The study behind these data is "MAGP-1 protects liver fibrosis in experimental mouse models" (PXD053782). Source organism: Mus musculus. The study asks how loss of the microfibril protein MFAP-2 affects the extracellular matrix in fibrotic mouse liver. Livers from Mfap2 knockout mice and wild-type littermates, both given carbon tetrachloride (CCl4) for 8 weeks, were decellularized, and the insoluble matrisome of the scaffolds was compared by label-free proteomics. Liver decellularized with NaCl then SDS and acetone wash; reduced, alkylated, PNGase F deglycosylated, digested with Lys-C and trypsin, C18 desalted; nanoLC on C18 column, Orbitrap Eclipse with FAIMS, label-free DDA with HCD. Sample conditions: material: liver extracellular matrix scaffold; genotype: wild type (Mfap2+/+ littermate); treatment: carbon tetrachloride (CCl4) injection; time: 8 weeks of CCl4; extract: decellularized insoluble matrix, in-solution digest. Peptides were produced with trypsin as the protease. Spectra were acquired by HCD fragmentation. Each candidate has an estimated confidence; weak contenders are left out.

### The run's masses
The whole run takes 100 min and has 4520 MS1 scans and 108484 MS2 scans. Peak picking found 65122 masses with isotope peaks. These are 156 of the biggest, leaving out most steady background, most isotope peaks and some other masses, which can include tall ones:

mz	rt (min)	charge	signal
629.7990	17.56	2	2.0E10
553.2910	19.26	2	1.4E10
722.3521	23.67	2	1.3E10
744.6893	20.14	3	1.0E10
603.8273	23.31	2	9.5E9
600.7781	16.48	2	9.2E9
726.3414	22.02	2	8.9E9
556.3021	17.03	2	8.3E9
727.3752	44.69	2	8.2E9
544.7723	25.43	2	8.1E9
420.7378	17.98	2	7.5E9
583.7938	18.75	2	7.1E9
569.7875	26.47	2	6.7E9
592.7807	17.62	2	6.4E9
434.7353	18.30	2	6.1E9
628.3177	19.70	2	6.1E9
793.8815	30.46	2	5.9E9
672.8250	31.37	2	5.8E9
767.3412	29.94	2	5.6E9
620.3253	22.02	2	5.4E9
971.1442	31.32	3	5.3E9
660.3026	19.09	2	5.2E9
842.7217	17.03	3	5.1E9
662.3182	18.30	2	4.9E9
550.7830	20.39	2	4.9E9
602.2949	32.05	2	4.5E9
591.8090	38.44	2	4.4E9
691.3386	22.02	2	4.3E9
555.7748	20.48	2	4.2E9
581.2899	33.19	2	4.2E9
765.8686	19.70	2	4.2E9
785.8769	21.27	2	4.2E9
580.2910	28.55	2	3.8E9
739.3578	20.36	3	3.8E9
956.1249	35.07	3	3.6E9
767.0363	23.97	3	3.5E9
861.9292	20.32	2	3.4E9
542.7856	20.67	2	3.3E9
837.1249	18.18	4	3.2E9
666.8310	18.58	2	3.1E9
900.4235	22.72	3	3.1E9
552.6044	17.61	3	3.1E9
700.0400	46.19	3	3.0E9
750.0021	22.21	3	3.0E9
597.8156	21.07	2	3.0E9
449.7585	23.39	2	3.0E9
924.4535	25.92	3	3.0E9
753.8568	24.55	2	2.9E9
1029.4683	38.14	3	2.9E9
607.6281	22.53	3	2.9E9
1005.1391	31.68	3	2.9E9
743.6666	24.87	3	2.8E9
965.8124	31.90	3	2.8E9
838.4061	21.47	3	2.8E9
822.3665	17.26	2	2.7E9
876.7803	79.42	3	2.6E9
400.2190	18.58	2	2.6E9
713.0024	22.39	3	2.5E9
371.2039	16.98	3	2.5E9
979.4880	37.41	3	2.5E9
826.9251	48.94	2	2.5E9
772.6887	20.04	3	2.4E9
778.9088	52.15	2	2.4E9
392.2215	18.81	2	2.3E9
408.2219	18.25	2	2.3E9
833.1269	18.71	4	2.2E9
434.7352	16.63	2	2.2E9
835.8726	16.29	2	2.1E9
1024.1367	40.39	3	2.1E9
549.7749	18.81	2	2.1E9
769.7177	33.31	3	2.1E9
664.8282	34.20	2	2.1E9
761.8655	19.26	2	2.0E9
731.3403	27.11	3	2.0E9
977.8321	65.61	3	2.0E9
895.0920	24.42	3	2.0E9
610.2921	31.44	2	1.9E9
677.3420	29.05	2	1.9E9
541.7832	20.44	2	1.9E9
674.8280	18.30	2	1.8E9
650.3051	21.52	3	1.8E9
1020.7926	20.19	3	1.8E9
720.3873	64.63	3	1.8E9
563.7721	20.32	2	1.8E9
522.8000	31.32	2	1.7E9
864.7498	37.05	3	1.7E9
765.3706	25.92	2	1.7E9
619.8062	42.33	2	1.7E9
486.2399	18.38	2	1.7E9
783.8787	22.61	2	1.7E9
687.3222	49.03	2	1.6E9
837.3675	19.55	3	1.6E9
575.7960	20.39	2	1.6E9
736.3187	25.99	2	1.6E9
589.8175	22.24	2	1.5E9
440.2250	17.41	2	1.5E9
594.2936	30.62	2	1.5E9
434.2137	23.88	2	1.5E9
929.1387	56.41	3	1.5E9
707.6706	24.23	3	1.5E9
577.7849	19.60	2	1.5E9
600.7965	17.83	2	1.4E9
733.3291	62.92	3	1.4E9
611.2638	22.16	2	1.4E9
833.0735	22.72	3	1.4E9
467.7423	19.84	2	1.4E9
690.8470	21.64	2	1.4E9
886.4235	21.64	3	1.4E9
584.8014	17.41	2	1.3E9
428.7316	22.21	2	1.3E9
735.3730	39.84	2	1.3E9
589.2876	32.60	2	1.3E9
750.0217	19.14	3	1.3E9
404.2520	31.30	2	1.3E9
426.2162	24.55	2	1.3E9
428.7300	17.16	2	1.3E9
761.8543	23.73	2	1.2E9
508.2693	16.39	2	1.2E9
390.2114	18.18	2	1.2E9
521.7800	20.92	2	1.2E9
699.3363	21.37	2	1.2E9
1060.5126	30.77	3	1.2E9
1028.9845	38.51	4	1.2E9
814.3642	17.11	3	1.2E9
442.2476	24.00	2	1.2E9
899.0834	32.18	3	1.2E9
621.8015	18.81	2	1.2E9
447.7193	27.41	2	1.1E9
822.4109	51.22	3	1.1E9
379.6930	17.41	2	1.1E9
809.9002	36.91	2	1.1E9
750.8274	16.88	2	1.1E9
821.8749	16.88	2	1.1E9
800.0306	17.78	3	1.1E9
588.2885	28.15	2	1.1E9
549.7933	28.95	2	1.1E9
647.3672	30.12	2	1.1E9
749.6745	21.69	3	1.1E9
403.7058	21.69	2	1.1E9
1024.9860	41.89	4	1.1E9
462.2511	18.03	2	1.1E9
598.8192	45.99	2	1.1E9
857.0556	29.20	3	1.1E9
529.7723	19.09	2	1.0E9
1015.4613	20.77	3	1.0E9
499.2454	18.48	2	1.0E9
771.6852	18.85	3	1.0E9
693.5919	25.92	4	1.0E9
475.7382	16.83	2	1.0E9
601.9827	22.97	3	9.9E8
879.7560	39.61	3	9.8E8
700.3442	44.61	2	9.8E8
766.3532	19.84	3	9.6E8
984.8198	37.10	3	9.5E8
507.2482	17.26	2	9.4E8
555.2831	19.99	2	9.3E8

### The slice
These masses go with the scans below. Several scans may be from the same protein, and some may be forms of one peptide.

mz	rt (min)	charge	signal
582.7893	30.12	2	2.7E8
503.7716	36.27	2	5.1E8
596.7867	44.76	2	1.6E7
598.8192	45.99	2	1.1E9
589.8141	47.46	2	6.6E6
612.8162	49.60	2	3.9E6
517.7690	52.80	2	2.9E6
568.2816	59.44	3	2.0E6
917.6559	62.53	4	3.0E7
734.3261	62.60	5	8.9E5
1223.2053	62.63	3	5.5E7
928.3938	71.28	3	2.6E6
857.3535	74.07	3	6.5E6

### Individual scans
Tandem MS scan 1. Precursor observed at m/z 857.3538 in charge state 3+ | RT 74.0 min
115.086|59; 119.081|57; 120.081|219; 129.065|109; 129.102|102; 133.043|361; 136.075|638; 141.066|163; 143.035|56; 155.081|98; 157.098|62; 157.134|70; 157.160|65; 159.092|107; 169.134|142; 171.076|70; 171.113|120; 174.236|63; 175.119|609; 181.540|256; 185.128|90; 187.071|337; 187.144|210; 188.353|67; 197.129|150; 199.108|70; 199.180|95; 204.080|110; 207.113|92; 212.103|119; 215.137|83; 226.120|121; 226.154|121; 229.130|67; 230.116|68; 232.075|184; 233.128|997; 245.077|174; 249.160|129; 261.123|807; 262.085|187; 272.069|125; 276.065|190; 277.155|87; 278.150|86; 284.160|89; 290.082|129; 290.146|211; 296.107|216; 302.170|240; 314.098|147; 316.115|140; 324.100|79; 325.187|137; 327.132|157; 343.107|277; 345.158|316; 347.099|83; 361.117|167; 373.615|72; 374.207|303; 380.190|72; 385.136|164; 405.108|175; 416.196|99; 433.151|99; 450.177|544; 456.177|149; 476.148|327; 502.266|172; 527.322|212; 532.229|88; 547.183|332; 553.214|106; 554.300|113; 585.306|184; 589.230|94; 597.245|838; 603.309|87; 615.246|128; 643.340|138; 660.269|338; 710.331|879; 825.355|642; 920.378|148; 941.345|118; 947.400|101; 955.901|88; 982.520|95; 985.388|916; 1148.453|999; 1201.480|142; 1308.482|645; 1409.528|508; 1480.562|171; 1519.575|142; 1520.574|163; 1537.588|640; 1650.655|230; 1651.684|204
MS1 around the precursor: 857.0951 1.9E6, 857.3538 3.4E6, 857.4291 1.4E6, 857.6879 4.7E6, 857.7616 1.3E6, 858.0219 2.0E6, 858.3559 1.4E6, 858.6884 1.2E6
Peptide: ADEC[Carbamidomethyl]ALPYLGATC[Carbamidomethyl]YC[Carbamidomethyl]DLFC[Carbamidomethyl]N[Deamidated]R 0.99
Labelled peaks: 120.081 = imm(F), 129.065 = internal-GA, 133.043 = imm(C(cam)), 136.075 = imm(Y), 157.134 = internal-AL-CO, 171.113 = internal-LG, 175.119 = y1, 185.128 = internal-AL, 187.071 = b2, 204.080 = internal-C[Carbamidomethyl]A-CO, 212.103 = internal-GAT-H2O, 230.116 = internal-GAT, 232.075 = internal-C[Carbamidomethyl]A, 233.128 = internal-PY-CO, 245.077 = internal-DE, 249.160 = internal-YL-CO, 261.123 = internal-PY, 262.085 = internal-TC[Carbamidomethyl], 272.069 = internal-EC[Carbamidomethyl]-H2O, 276.065 = internal-C[Carbamidomethyl]D, 277.155 = internal-YL, 290.082 = internal-EC[Carbamidomethyl], 290.146 = y2, 296.107 = internal-C[Carbamidomethyl]Y-CO, 316.115 = b3, 324.100 = internal-C[Carbamidomethyl]Y, 343.107 = internal-EC[Carbamidomethyl]A-H2O, 345.158 = internal-C[Carbamidomethyl]AL, 361.117 = internal-EC[Carbamidomethyl]A, 374.207 = internal-LPY, 405.108 = internal-DEC[Carbamidomethyl], 433.151 = y3-NH3, 450.177 = y3, 476.148 = b4, 502.266 = internal-PYLGA, 547.183 = b5, 597.245 = y4, 660.269 = b6, 710.331 = y5, 825.355 = y6, 920.378 = b8, 955.901 = y15(2+), 985.388 = y7, 1148.453 = y8, 1308.482 = y9, 1409.528 = y10, 1480.562 = y11, 1519.575 = y12-H2O, 1520.574 = y12-NH3, 1537.588 = y12, 1650.655 = y13

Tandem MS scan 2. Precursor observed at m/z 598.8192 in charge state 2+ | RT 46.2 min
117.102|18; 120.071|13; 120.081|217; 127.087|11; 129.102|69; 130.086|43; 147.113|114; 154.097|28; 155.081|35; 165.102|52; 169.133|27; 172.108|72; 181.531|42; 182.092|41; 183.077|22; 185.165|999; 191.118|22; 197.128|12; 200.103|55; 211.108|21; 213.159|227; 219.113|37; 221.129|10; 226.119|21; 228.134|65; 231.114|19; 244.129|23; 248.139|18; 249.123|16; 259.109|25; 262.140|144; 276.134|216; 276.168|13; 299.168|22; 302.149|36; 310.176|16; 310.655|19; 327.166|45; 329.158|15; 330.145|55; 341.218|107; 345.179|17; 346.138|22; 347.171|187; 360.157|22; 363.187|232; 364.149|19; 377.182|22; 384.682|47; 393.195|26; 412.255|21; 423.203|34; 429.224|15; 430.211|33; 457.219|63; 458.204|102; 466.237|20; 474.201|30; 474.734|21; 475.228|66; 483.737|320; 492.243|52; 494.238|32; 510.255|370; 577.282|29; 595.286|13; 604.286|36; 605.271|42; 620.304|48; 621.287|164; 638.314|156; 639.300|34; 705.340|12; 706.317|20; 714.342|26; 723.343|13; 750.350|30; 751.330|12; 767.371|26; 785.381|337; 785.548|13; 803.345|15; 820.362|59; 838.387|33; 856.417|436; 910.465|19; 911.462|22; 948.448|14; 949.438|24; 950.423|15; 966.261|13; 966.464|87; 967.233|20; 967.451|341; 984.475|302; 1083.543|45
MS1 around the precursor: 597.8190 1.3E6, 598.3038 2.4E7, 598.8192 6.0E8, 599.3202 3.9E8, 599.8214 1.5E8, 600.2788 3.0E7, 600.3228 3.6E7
Peptide: LVQAFQFTDK 0.99
Labelled peaks: 120.081 = imm(F), 129.102 = y1-H2O, 130.086 = y1-NH3, 147.113 = y1, 172.108 = internal-QA-CO, 185.165 = a2, 191.118 = internal-AF-CO, 200.103 = internal-QA, 213.159 = b2, 219.113 = internal-AF, 221.129 = internal-FT-CO, 228.134 = internal-VQ, 231.114 = internal-FT-H2O, 244.129 = y2-H2O, 248.139 = internal-FQ-CO, 249.123 = internal-FT, 262.140 = y2, 276.134 = internal-FQ, 299.168 = internal-VQA, 310.655 = y5-H2O(2+), 341.218 = b3, 345.179 = y3-H2O, 346.138 = internal-FTD-H2O, 347.171 = internal-QAF, 363.187 = y3, 364.149 = internal-FTD, 377.182 = internal-QFT, 384.682 = y6-NH3(2+), 393.195 = y6(2+), 412.255 = b4, 423.203 = internal-FQF, 475.228 = internal-QAFQ, 483.737 = y8-H2O(2+), 492.243 = y4-H2O, 494.238 = internal-AFQF, 510.255 = y4, 620.304 = y5-H2O, 621.287 = y5-NH3, 638.314 = y5, 767.371 = y6-H2O, 785.381 = y6, 856.417 = y7, 966.464 = y8-H2O, 967.451 = y8-NH3, 984.475 = y8, 1083.543 = y9

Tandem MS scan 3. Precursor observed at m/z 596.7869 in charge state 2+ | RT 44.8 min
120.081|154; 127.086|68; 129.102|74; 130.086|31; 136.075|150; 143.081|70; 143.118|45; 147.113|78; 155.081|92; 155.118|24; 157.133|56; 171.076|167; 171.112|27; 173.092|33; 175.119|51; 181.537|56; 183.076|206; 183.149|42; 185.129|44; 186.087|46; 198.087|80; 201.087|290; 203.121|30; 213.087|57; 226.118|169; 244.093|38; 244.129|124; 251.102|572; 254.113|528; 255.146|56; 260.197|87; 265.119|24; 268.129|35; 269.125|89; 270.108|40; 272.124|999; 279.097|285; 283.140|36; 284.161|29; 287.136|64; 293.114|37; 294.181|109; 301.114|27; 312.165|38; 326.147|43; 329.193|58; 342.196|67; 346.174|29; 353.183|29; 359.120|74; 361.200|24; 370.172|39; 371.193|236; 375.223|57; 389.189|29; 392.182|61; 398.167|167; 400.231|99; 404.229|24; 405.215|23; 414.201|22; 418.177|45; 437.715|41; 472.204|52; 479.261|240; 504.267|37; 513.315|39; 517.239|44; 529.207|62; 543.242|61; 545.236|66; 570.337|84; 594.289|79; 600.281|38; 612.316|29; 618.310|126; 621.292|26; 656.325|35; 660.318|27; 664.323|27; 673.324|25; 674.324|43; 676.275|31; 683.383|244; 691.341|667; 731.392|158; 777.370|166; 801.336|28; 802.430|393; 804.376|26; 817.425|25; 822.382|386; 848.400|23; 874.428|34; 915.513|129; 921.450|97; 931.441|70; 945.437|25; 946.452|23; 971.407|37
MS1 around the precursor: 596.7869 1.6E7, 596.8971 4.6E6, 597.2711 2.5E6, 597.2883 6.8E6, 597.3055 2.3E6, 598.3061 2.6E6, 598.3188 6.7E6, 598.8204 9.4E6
Peptide: [Formyl]-ATAVMPDGQFK 0.85 / anything else 0.15
Labelled peaks: 120.081 = imm(F), 129.102 = y1-H2O, 130.086 = y1-NH3, 143.118 = internal-AV-CO, 147.113 = y1, 171.112 = internal-AV, 173.092 = a2, 183.076 = b2-H2O, 186.087 = internal-GQ, 201.087 = b2, 213.087 = internal-PD, 244.129 = a3, 254.113 = b3-H2O, 270.108 = internal-PDG, 272.124 = b3, 294.181 = y2, 301.114 = internal-DGQ, 346.174 = y6(2+), 353.183 = b4-H2O, 371.193 = b4, 398.167 = internal-PDGQ, 404.229 = y3-H2O, 405.215 = y3-NH3, 479.261 = y4, 545.236 = internal-PDGQF, 594.289 = y5, 673.324 = y6-H2O, 691.341 = y6, 804.376 = y7-H2O, 822.382 = y7, 921.450 = y8

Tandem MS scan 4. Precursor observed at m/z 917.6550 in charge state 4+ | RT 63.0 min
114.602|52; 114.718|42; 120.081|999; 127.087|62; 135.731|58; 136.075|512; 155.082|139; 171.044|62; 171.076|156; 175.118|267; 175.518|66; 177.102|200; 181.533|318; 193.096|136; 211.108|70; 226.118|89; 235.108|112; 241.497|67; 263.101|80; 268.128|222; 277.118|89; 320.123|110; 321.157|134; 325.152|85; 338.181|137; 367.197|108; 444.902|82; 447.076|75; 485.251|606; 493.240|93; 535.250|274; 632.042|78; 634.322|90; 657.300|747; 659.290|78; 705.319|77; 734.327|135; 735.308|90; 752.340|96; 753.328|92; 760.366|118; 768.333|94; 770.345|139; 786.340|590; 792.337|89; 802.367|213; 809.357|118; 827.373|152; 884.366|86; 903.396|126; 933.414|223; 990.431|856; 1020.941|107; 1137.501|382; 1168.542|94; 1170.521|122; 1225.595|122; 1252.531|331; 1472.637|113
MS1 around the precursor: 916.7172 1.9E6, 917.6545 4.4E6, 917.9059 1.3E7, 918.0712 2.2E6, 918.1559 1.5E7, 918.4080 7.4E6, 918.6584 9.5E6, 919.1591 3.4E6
Peptide: no confident match

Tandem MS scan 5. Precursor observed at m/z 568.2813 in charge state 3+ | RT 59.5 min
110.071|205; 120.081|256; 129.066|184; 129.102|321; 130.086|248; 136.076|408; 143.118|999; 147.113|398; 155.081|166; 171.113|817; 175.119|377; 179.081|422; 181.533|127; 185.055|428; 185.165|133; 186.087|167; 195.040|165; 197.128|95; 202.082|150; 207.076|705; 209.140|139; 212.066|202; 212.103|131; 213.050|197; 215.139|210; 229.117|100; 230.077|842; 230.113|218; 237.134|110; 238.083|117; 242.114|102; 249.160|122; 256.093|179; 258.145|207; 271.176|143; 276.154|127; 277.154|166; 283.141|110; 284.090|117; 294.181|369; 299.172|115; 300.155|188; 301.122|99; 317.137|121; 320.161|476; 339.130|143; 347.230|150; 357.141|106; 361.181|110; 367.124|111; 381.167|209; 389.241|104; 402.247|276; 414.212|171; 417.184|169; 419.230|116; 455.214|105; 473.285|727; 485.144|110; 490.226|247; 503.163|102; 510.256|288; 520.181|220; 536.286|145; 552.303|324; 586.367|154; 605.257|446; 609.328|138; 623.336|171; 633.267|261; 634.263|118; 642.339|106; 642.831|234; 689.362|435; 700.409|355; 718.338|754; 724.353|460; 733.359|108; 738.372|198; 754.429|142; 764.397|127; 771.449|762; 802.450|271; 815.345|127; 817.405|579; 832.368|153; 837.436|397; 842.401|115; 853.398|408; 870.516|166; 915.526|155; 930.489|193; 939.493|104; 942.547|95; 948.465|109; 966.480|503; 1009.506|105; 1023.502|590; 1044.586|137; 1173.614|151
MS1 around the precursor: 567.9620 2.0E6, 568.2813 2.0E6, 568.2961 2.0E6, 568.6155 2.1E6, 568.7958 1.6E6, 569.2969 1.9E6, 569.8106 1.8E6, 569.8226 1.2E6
Peptide: DNATQEEILHYLEK 0.99
Labelled peaks: 110.071 = imm(H), 129.102 = y1-H2O, 130.086 = y1-NH3, 136.076 = imm(Y), 147.113 = y1, 202.082 = a2, 212.066 = b2-H2O, 213.050 = b2-NH3, 230.077 = b2, 258.145 = y2-H2O, 276.154 = y2, 284.090 = b3-NH3, 389.241 = y3, 414.212 = internal-LHY, 552.303 = y4, 642.339 = y10-H2O(2+), 642.831 = y10-NH3(2+), 689.362 = y5, 802.450 = y6, 915.526 = y7, 1173.614 = y9
Probable second peptide in the scan: QC[Carbamidomethyl]SSGLQAVANIAGGIR, charge 3, m/z 567.96; its peaks: 175.119 = y1, 402.247 = y4, 473.285 = y5, 520.181 = b5, 586.367 = y6, 633.267 = b6, 700.409 = y7, 771.449 = y8, 870.516 = y9

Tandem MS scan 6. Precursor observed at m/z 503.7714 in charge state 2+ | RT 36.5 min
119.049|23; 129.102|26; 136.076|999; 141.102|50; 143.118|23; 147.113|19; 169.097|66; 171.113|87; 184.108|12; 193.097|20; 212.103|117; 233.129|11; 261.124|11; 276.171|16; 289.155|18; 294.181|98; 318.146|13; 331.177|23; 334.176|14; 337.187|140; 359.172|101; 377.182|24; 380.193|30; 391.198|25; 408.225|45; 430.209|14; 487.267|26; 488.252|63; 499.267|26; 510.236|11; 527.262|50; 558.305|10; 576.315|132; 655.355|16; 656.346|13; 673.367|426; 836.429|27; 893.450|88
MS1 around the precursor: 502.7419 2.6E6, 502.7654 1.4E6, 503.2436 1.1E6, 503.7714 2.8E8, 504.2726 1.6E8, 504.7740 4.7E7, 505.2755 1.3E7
Peptide: IGYPAPNFK 0.99
Labelled peaks: 129.102 = y1-H2O, 136.076 = imm(Y), 141.102 = internal-PA-CO, 143.118 = a2, 147.113 = y1, 169.097 = internal-PA, 171.113 = b2, 184.108 = internal-PN-CO, 212.103 = internal-PN, 233.129 = internal-YP-CO, 261.124 = internal-YP, 276.171 = y2-H2O, 294.181 = y2, 318.146 = internal-GYP, 334.176 = b3, 337.187 = y6(2+), 359.172 = internal-PNF, 380.193 = internal-PAPN, 391.198 = y3-NH3, 408.225 = y3, 430.209 = internal-APNF, 487.267 = y4-H2O, 488.252 = y4-NH3, 527.262 = internal-PAPNF, 576.315 = y5, 656.346 = y6-NH3, 673.367 = y6, 836.429 = y7, 893.450 = y8

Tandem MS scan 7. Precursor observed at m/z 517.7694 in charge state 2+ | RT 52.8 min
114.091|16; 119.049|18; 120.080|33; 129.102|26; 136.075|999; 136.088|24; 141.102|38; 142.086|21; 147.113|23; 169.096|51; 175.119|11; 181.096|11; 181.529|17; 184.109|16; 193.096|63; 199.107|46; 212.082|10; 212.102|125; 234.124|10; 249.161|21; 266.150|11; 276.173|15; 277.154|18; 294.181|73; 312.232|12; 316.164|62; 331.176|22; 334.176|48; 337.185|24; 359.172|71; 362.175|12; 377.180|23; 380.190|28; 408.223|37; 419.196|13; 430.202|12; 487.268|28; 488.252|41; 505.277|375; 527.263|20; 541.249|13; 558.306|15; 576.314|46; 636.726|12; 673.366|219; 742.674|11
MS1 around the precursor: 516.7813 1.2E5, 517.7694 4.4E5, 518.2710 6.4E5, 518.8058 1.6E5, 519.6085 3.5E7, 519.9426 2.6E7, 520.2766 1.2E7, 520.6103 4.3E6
Relative to scan 6, this peptide measures about 28.00 Da heavier. The peaks in common include that scan's y1, y2, y3, y5, y6 and y6(2+). Shifted by that mass: scan 6's b2 to 199.107, b3 to 362.175.
Peptide: [Formyl]-IGYPAPNFK 0.90
Labelled peaks: 114.091 = a1, 120.080 = imm(F), 129.102 = y1-H2O, 136.075 = imm(Y), 141.102 = internal-PA-CO, 142.086 = b1, 147.113 = y1, 169.096 = internal-PA, 181.096 = b2-H2O, 184.109 = internal-PN-CO, 199.107 = b2, 212.102 = internal-PN, 266.150 = internal-PAP, 277.154 = y2-NH3, 294.181 = y2, 334.176 = a3, 337.185 = y6(2+), 359.172 = internal-PNF, 362.175 = b3, 380.190 = internal-PAPN, 408.223 = y3, 487.268 = y4-H2O, 488.252 = y4-NH3, 505.277 = y4, 527.263 = internal-PAPNF, 576.314 = y5, 673.366 = y6

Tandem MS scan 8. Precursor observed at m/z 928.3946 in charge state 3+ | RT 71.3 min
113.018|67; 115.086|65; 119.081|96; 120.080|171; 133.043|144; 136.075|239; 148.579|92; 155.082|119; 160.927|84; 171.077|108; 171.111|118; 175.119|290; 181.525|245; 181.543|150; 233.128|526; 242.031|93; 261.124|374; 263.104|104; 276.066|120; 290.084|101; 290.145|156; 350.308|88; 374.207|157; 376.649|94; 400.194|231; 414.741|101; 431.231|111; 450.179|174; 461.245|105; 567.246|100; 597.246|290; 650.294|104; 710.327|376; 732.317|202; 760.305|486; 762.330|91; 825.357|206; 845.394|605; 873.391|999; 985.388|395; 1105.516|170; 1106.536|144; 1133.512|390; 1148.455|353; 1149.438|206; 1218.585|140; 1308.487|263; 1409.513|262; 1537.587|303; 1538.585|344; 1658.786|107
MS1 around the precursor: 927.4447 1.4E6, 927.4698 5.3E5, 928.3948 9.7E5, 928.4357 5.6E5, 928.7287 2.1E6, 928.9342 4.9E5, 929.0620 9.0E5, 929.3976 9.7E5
Compared with scan 1, this peptide measures about 213.12 Da heavier. The peaks in common include that scan's y4, y5, y6, y7, y8, y9, y10 and y12. Moved by the same mass: scan 1's b2 to 400.194 (b4 here), b5 to 760.305 (b7 here), b6 to 873.391 (b8 here), b8 to 1133.512 (b10 here).
Peptide: GRADEC[Carbamidomethyl]ALPYLGATC[Carbamidomethyl]YC[Carbamidomethyl]DLFC[Carbamidomethyl]N[Deamidated]R 0.99
Labelled peaks: 120.080 = imm(F), 133.043 = imm(C(cam)), 136.075 = imm(Y), 171.111 = internal-LG, 175.119 = y1, 233.128 = internal-PY-CO, 261.124 = internal-PY, 276.066 = internal-C[Carbamidomethyl]D, 290.145 = y2, 374.207 = internal-LPY, 400.194 = b4, 431.231 = internal-PYLG, 450.179 = y3, 567.246 = b10(2+), 597.246 = y4, 710.327 = y5, 760.305 = b7, 825.357 = y6, 845.394 = a8, 873.391 = b8, 985.388 = y7, 1105.516 = a10, 1133.512 = b10, 1148.455 = y8, 1308.487 = y9, 1409.513 = y10, 1537.587 = y12, 1538.585 = y12 M+1

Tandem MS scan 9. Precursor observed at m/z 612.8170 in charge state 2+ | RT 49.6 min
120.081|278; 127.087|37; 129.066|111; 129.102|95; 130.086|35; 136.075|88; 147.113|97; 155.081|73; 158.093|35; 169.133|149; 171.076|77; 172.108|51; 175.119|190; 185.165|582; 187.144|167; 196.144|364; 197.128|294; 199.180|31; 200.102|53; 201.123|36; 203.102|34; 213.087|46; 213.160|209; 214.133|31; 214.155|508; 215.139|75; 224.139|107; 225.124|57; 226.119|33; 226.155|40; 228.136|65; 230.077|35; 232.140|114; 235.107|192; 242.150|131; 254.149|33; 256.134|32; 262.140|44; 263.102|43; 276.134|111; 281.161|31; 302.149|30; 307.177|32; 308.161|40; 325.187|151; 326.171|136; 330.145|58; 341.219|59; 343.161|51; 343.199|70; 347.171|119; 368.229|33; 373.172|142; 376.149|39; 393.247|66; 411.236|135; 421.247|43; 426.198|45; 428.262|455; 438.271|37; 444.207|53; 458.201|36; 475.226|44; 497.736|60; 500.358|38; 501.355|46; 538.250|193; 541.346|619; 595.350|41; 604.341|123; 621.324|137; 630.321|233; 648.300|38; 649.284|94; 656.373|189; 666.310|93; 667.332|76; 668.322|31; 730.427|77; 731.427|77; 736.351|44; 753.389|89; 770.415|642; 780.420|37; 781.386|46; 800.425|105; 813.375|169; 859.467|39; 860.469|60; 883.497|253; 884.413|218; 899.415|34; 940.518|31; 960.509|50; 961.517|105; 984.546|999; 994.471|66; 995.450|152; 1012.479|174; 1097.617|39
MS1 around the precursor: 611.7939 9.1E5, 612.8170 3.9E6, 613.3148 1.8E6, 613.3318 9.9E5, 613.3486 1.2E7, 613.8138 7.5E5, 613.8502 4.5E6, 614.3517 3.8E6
Compared with scan 2, the neutral mass is about 28.00 Da heavier. Shared peaks include that scan's b2, b3, y1 and y2. Shifted by that mass: that scan's y4 to 538.250, y5 to 666.310, y6 to 813.375, y7 to 884.413, y8 to 1012.479.
Peptide: LVQAFQFT[Formyl]DK 0.90
Labelled peaks: 120.081 = imm(F), 129.102 = y1-H2O, 130.086 = y1-NH3, 147.113 = y1, 185.165 = a2, 213.160 = b2, 262.140 = y2, 341.219 = b3, 347.171 = internal-QAF, 373.172 = y3-H2O, 497.736 = y8-H2O(2+), 538.250 = y4, 648.300 = y5-H2O, 649.284 = y5-NH3, 666.310 = y5, 813.375 = y6, 884.413 = y7, 994.471 = y8-H2O, 995.450 = y8-NH3, 1012.479 = y8

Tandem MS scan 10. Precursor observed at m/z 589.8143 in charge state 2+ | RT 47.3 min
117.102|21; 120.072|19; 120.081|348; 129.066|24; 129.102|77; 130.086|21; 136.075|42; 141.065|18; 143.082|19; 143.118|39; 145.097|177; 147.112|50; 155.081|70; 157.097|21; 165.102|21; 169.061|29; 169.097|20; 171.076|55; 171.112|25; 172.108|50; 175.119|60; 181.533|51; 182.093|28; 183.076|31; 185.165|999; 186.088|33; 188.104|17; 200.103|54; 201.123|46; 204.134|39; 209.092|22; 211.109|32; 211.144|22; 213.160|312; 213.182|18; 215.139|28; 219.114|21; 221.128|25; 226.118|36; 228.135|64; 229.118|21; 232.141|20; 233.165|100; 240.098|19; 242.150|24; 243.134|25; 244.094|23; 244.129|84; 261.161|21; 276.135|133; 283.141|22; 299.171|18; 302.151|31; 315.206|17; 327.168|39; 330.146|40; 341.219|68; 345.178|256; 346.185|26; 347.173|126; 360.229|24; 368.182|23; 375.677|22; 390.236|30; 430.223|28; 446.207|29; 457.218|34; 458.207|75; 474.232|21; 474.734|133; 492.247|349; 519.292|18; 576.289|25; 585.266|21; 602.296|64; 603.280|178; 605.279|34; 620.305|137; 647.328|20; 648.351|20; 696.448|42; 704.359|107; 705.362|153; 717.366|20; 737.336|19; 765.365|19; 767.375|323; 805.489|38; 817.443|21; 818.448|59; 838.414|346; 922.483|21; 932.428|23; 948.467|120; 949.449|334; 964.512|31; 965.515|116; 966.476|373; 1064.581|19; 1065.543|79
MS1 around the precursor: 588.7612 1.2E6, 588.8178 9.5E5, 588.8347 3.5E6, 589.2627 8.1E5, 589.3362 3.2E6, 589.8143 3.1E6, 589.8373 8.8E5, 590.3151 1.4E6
Relative to scan 2, this peptide measures about 18.01 Da lighter. The peaks in common include that scan's b2, b3 and y1. Moved by the same mass: scan 2's y2 to 244.129, y3 to 345.178, y4 to 492.247, y5 to 620.305, y6 to 767.375.
Peptide: LVQAFQFTD[Dehydrated]K 0.85 / anything else 0.15
Labelled peaks: 120.081 = imm(F), 129.102 = y1-H2O, 130.086 = y1-NH3, 147.112 = y1, 172.108 = internal-QA-CO, 185.165 = a2, 200.103 = internal-QA, 213.160 = b2, 219.114 = internal-AF, 226.118 = y2-H2O, 228.135 = internal-VQ, 244.129 = y2, 276.135 = internal-FQ, 299.171 = internal-VQA, 327.168 = y3-H2O, 341.219 = b3, 345.178 = y3, 347.173 = internal-QAF, 375.677 = y6-NH3(2+), 474.232 = y4-H2O, 474.734 = y8-H2O(2+), 492.247 = y4, 602.296 = y5-H2O, 603.280 = y5-NH3, 620.305 = y5, 767.375 = y6, 838.414 = y7, 948.467 = y8-H2O, 949.449 = y8-NH3, 966.476 = y8, 1065.543 = y9

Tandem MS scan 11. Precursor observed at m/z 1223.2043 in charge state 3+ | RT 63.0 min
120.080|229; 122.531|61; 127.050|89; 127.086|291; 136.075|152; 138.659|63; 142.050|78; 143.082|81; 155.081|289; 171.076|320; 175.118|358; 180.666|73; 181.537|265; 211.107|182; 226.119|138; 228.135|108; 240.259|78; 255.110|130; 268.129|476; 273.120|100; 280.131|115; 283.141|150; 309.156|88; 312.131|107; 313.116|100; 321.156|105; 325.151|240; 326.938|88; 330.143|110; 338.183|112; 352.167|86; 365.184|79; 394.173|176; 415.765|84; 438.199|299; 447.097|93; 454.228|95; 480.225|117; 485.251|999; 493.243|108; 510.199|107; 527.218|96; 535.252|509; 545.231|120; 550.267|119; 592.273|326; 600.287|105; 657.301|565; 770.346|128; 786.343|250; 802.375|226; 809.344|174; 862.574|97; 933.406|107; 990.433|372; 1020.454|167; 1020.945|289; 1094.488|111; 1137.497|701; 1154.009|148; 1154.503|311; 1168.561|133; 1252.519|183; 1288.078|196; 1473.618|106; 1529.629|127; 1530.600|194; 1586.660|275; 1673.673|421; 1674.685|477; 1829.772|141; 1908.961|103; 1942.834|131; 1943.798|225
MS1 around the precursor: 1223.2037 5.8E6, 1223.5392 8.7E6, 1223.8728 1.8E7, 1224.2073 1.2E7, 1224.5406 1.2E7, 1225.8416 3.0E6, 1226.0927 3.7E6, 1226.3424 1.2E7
Peptide: GSQGSQGPAGPP[Oxidation]GPP[Oxidation]GPP[Oxidation]GPP[Oxidation]GVSGGGYDFGFEGDFYR 0.60 / anything else 0.40
Labelled peaks: 120.080 = imm(F), 127.050 = b2-H2O, 127.086 = internal-GP-CO, 136.075 = imm(Y), 143.082 = internal-P[Oxidation]G-CO, 155.081 = internal-GP, 171.076 = internal-P[Oxidation]G, 175.118 = y1, 211.107 = internal-PP[Oxidation], 226.119 = internal-GPA, 255.110 = b3-H2O, 268.129 = internal-GPP[Oxidation], 273.120 = b3, 283.141 = internal-QGP, 312.131 = b4-H2O, 313.116 = b4-NH3, 321.156 = y2-NH3, 325.151 = internal-GPP[Oxidation]G, 330.143 = b4, 338.183 = y2, 352.167 = internal-FGF, 365.184 = internal-PP[Oxidation]GP, 438.199 = internal-P[Oxidation]GPP[Oxidation]G, 454.228 = internal-PP[Oxidation]GVS, 485.251 = y3, 493.243 = internal-PAGPP[Oxidation]G, 527.218 = b6-H2O, 535.252 = internal-PP[Oxidation]GPP[Oxidation]G, 545.231 = b6, 600.287 = y4, 657.301 = y5, 770.346 = b9, 786.343 = y6, 809.344 = b10-H2O, 933.406 = y7, 990.433 = y8, 1020.454 = y19(2+), 1094.488 = b13, 1137.497 = y9, 1154.009 = y22(2+), 1154.503 = y22(2+) M+1, 1252.519 = y10, 1529.629 = y13, 1586.660 = y14, 1673.673 = y15, 1674.685 = y15 M+1, 1829.772 = y17, 1942.834 = y18

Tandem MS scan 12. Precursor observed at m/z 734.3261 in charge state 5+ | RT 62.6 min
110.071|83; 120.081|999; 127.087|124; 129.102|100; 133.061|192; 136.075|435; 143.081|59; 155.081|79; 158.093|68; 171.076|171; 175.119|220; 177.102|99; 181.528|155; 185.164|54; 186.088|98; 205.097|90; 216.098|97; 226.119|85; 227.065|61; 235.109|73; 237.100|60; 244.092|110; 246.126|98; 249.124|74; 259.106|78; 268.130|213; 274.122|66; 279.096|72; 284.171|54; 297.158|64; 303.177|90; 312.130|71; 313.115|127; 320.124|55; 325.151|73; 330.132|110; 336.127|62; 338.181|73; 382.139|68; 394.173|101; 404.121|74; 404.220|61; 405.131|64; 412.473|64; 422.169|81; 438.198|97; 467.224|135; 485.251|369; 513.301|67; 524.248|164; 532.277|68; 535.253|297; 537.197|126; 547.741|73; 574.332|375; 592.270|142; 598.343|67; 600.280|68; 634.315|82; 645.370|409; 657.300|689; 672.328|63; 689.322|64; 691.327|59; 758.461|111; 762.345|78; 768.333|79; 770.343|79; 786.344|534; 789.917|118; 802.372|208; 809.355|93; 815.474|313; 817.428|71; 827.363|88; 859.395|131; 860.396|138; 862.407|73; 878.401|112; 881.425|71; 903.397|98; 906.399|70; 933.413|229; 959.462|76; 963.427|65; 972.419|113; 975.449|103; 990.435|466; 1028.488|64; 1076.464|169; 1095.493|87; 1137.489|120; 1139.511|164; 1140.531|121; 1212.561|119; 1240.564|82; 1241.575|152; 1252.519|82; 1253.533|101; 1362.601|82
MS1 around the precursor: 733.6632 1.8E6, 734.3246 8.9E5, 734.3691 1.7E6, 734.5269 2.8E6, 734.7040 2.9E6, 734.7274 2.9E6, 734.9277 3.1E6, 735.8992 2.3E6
Peptide: unassigned

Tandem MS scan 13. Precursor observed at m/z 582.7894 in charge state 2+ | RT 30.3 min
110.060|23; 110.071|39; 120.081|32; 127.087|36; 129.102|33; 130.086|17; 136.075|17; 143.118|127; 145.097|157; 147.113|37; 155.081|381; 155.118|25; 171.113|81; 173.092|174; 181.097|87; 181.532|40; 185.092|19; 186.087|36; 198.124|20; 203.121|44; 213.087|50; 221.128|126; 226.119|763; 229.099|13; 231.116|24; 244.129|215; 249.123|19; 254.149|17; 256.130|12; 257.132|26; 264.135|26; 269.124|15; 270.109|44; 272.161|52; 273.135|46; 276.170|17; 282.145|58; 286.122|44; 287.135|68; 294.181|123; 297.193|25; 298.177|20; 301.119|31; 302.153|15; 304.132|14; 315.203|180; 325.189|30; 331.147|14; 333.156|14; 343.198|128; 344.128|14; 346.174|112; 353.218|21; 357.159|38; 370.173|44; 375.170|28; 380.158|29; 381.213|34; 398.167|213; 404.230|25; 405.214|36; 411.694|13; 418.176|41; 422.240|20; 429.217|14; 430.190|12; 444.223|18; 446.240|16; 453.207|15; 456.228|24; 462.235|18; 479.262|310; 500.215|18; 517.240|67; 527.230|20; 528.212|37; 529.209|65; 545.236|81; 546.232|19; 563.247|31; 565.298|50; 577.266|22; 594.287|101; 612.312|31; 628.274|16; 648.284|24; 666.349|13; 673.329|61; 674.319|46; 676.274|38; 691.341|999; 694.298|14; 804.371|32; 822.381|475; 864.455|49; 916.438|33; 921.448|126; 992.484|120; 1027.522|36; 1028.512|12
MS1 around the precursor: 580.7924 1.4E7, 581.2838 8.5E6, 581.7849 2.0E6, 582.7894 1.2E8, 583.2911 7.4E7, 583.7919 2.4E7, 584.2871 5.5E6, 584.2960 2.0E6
Relative to scan 3, this peptide measures about 27.99 Da lighter. Shared peaks include scan 3's y1, y2, y4, y5, y6, y6(2+), y7 and y8. Moved by the same mass: that scan's b2 to 173.092, b3 to 244.129, b4 to 343.198.
Peptide: ATAVMPDGQFK 0.99
Labelled peaks: 120.081 = imm(F), 129.102 = y1-H2O, 130.086 = y1-NH3, 143.118 = internal-AV-CO, 145.097 = a2, 147.113 = y1, 155.081 = b2-H2O, 171.113 = internal-AV, 173.092 = b2, 185.092 = internal-PD-CO, 186.087 = internal-GQ, 203.121 = internal-VM-CO, 213.087 = internal-PD, 226.119 = b3-H2O, 229.099 = internal-MP, 231.116 = internal-VM, 244.129 = b3, 254.149 = internal-TAV-H2O, 270.109 = internal-PDG, 272.161 = internal-TAV, 276.170 = y2-H2O, 294.181 = y2, 302.153 = internal-AVM, 315.203 = a4, 325.189 = b4-H2O, 333.156 = internal-GQF, 343.198 = b4, 344.128 = internal-MPD, 346.174 = y6(2+), 398.167 = internal-PDGQ, 404.230 = y3-H2O, 405.214 = y3-NH3, 411.694 = y7(2+), 422.240 = y3, 456.228 = b5-H2O, 462.235 = y4-NH3, 479.262 = y4, 545.236 = internal-PDGQF, 577.266 = y5-NH3, 594.287 = y5, 673.329 = y6-H2O, 674.319 = y6-NH3, 691.341 = y6, 804.371 = y7-H2O, 822.381 = y7, 921.448 = y8, 992.484 = y9

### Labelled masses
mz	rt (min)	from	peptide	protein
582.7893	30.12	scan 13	ATAVMPDGQFK	Prdx1
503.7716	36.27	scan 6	IGYPAPNFK	Prdx1
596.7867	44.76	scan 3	[Formyl]-ATAVMPDGQFK	Prdx1
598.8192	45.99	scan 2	LVQAFQFTDK	Prdx1
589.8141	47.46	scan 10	LVQAFQFTD[Dehydrated]K	Prdx1
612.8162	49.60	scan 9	LVQAFQFT[Formyl]DK	Prdx1
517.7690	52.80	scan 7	[Formyl]-IGYPAPNFK	Prdx1
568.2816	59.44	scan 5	DNATQEEILHYLEK	Psap
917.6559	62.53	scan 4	unassigned	-
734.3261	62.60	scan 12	unassigned	-
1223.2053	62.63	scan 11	GSQGSQGPAGPP[Oxidation]GPP[Oxidation]GPP[Oxidation]GPP[Oxidation]GVSGGGYDFGFEGDFYR (uncertain)	Col1a2, if the peptide is right
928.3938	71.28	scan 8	GRADEC[Carbamidomethyl]ALPYLGATC[Carbamidomethyl]YC[Carbamidomethyl]DLFC[Carbamidomethyl]N[Deamidated]R	Tinagl1
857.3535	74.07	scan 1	ADEC[Carbamidomethyl]ALPYLGATC[Carbamidomethyl]YC[Carbamidomethyl]DLFC[Carbamidomethyl]N[Deamidated]R	Tinagl1

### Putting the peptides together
- Scans 1 and 8: 2 peptides of Tubulointerstitial nephritis antigen-like (Tinagl1, Q99JR5). These scans cover residues 56-78 of its 466 residues.
- Scans 2, 3, 6, 7, 9, 10 and 13: 3 peptides of Peroxiredoxin-1 (Prdx1, P35700). These scans cover residues 8-27 and 159-168 of its 199 residues.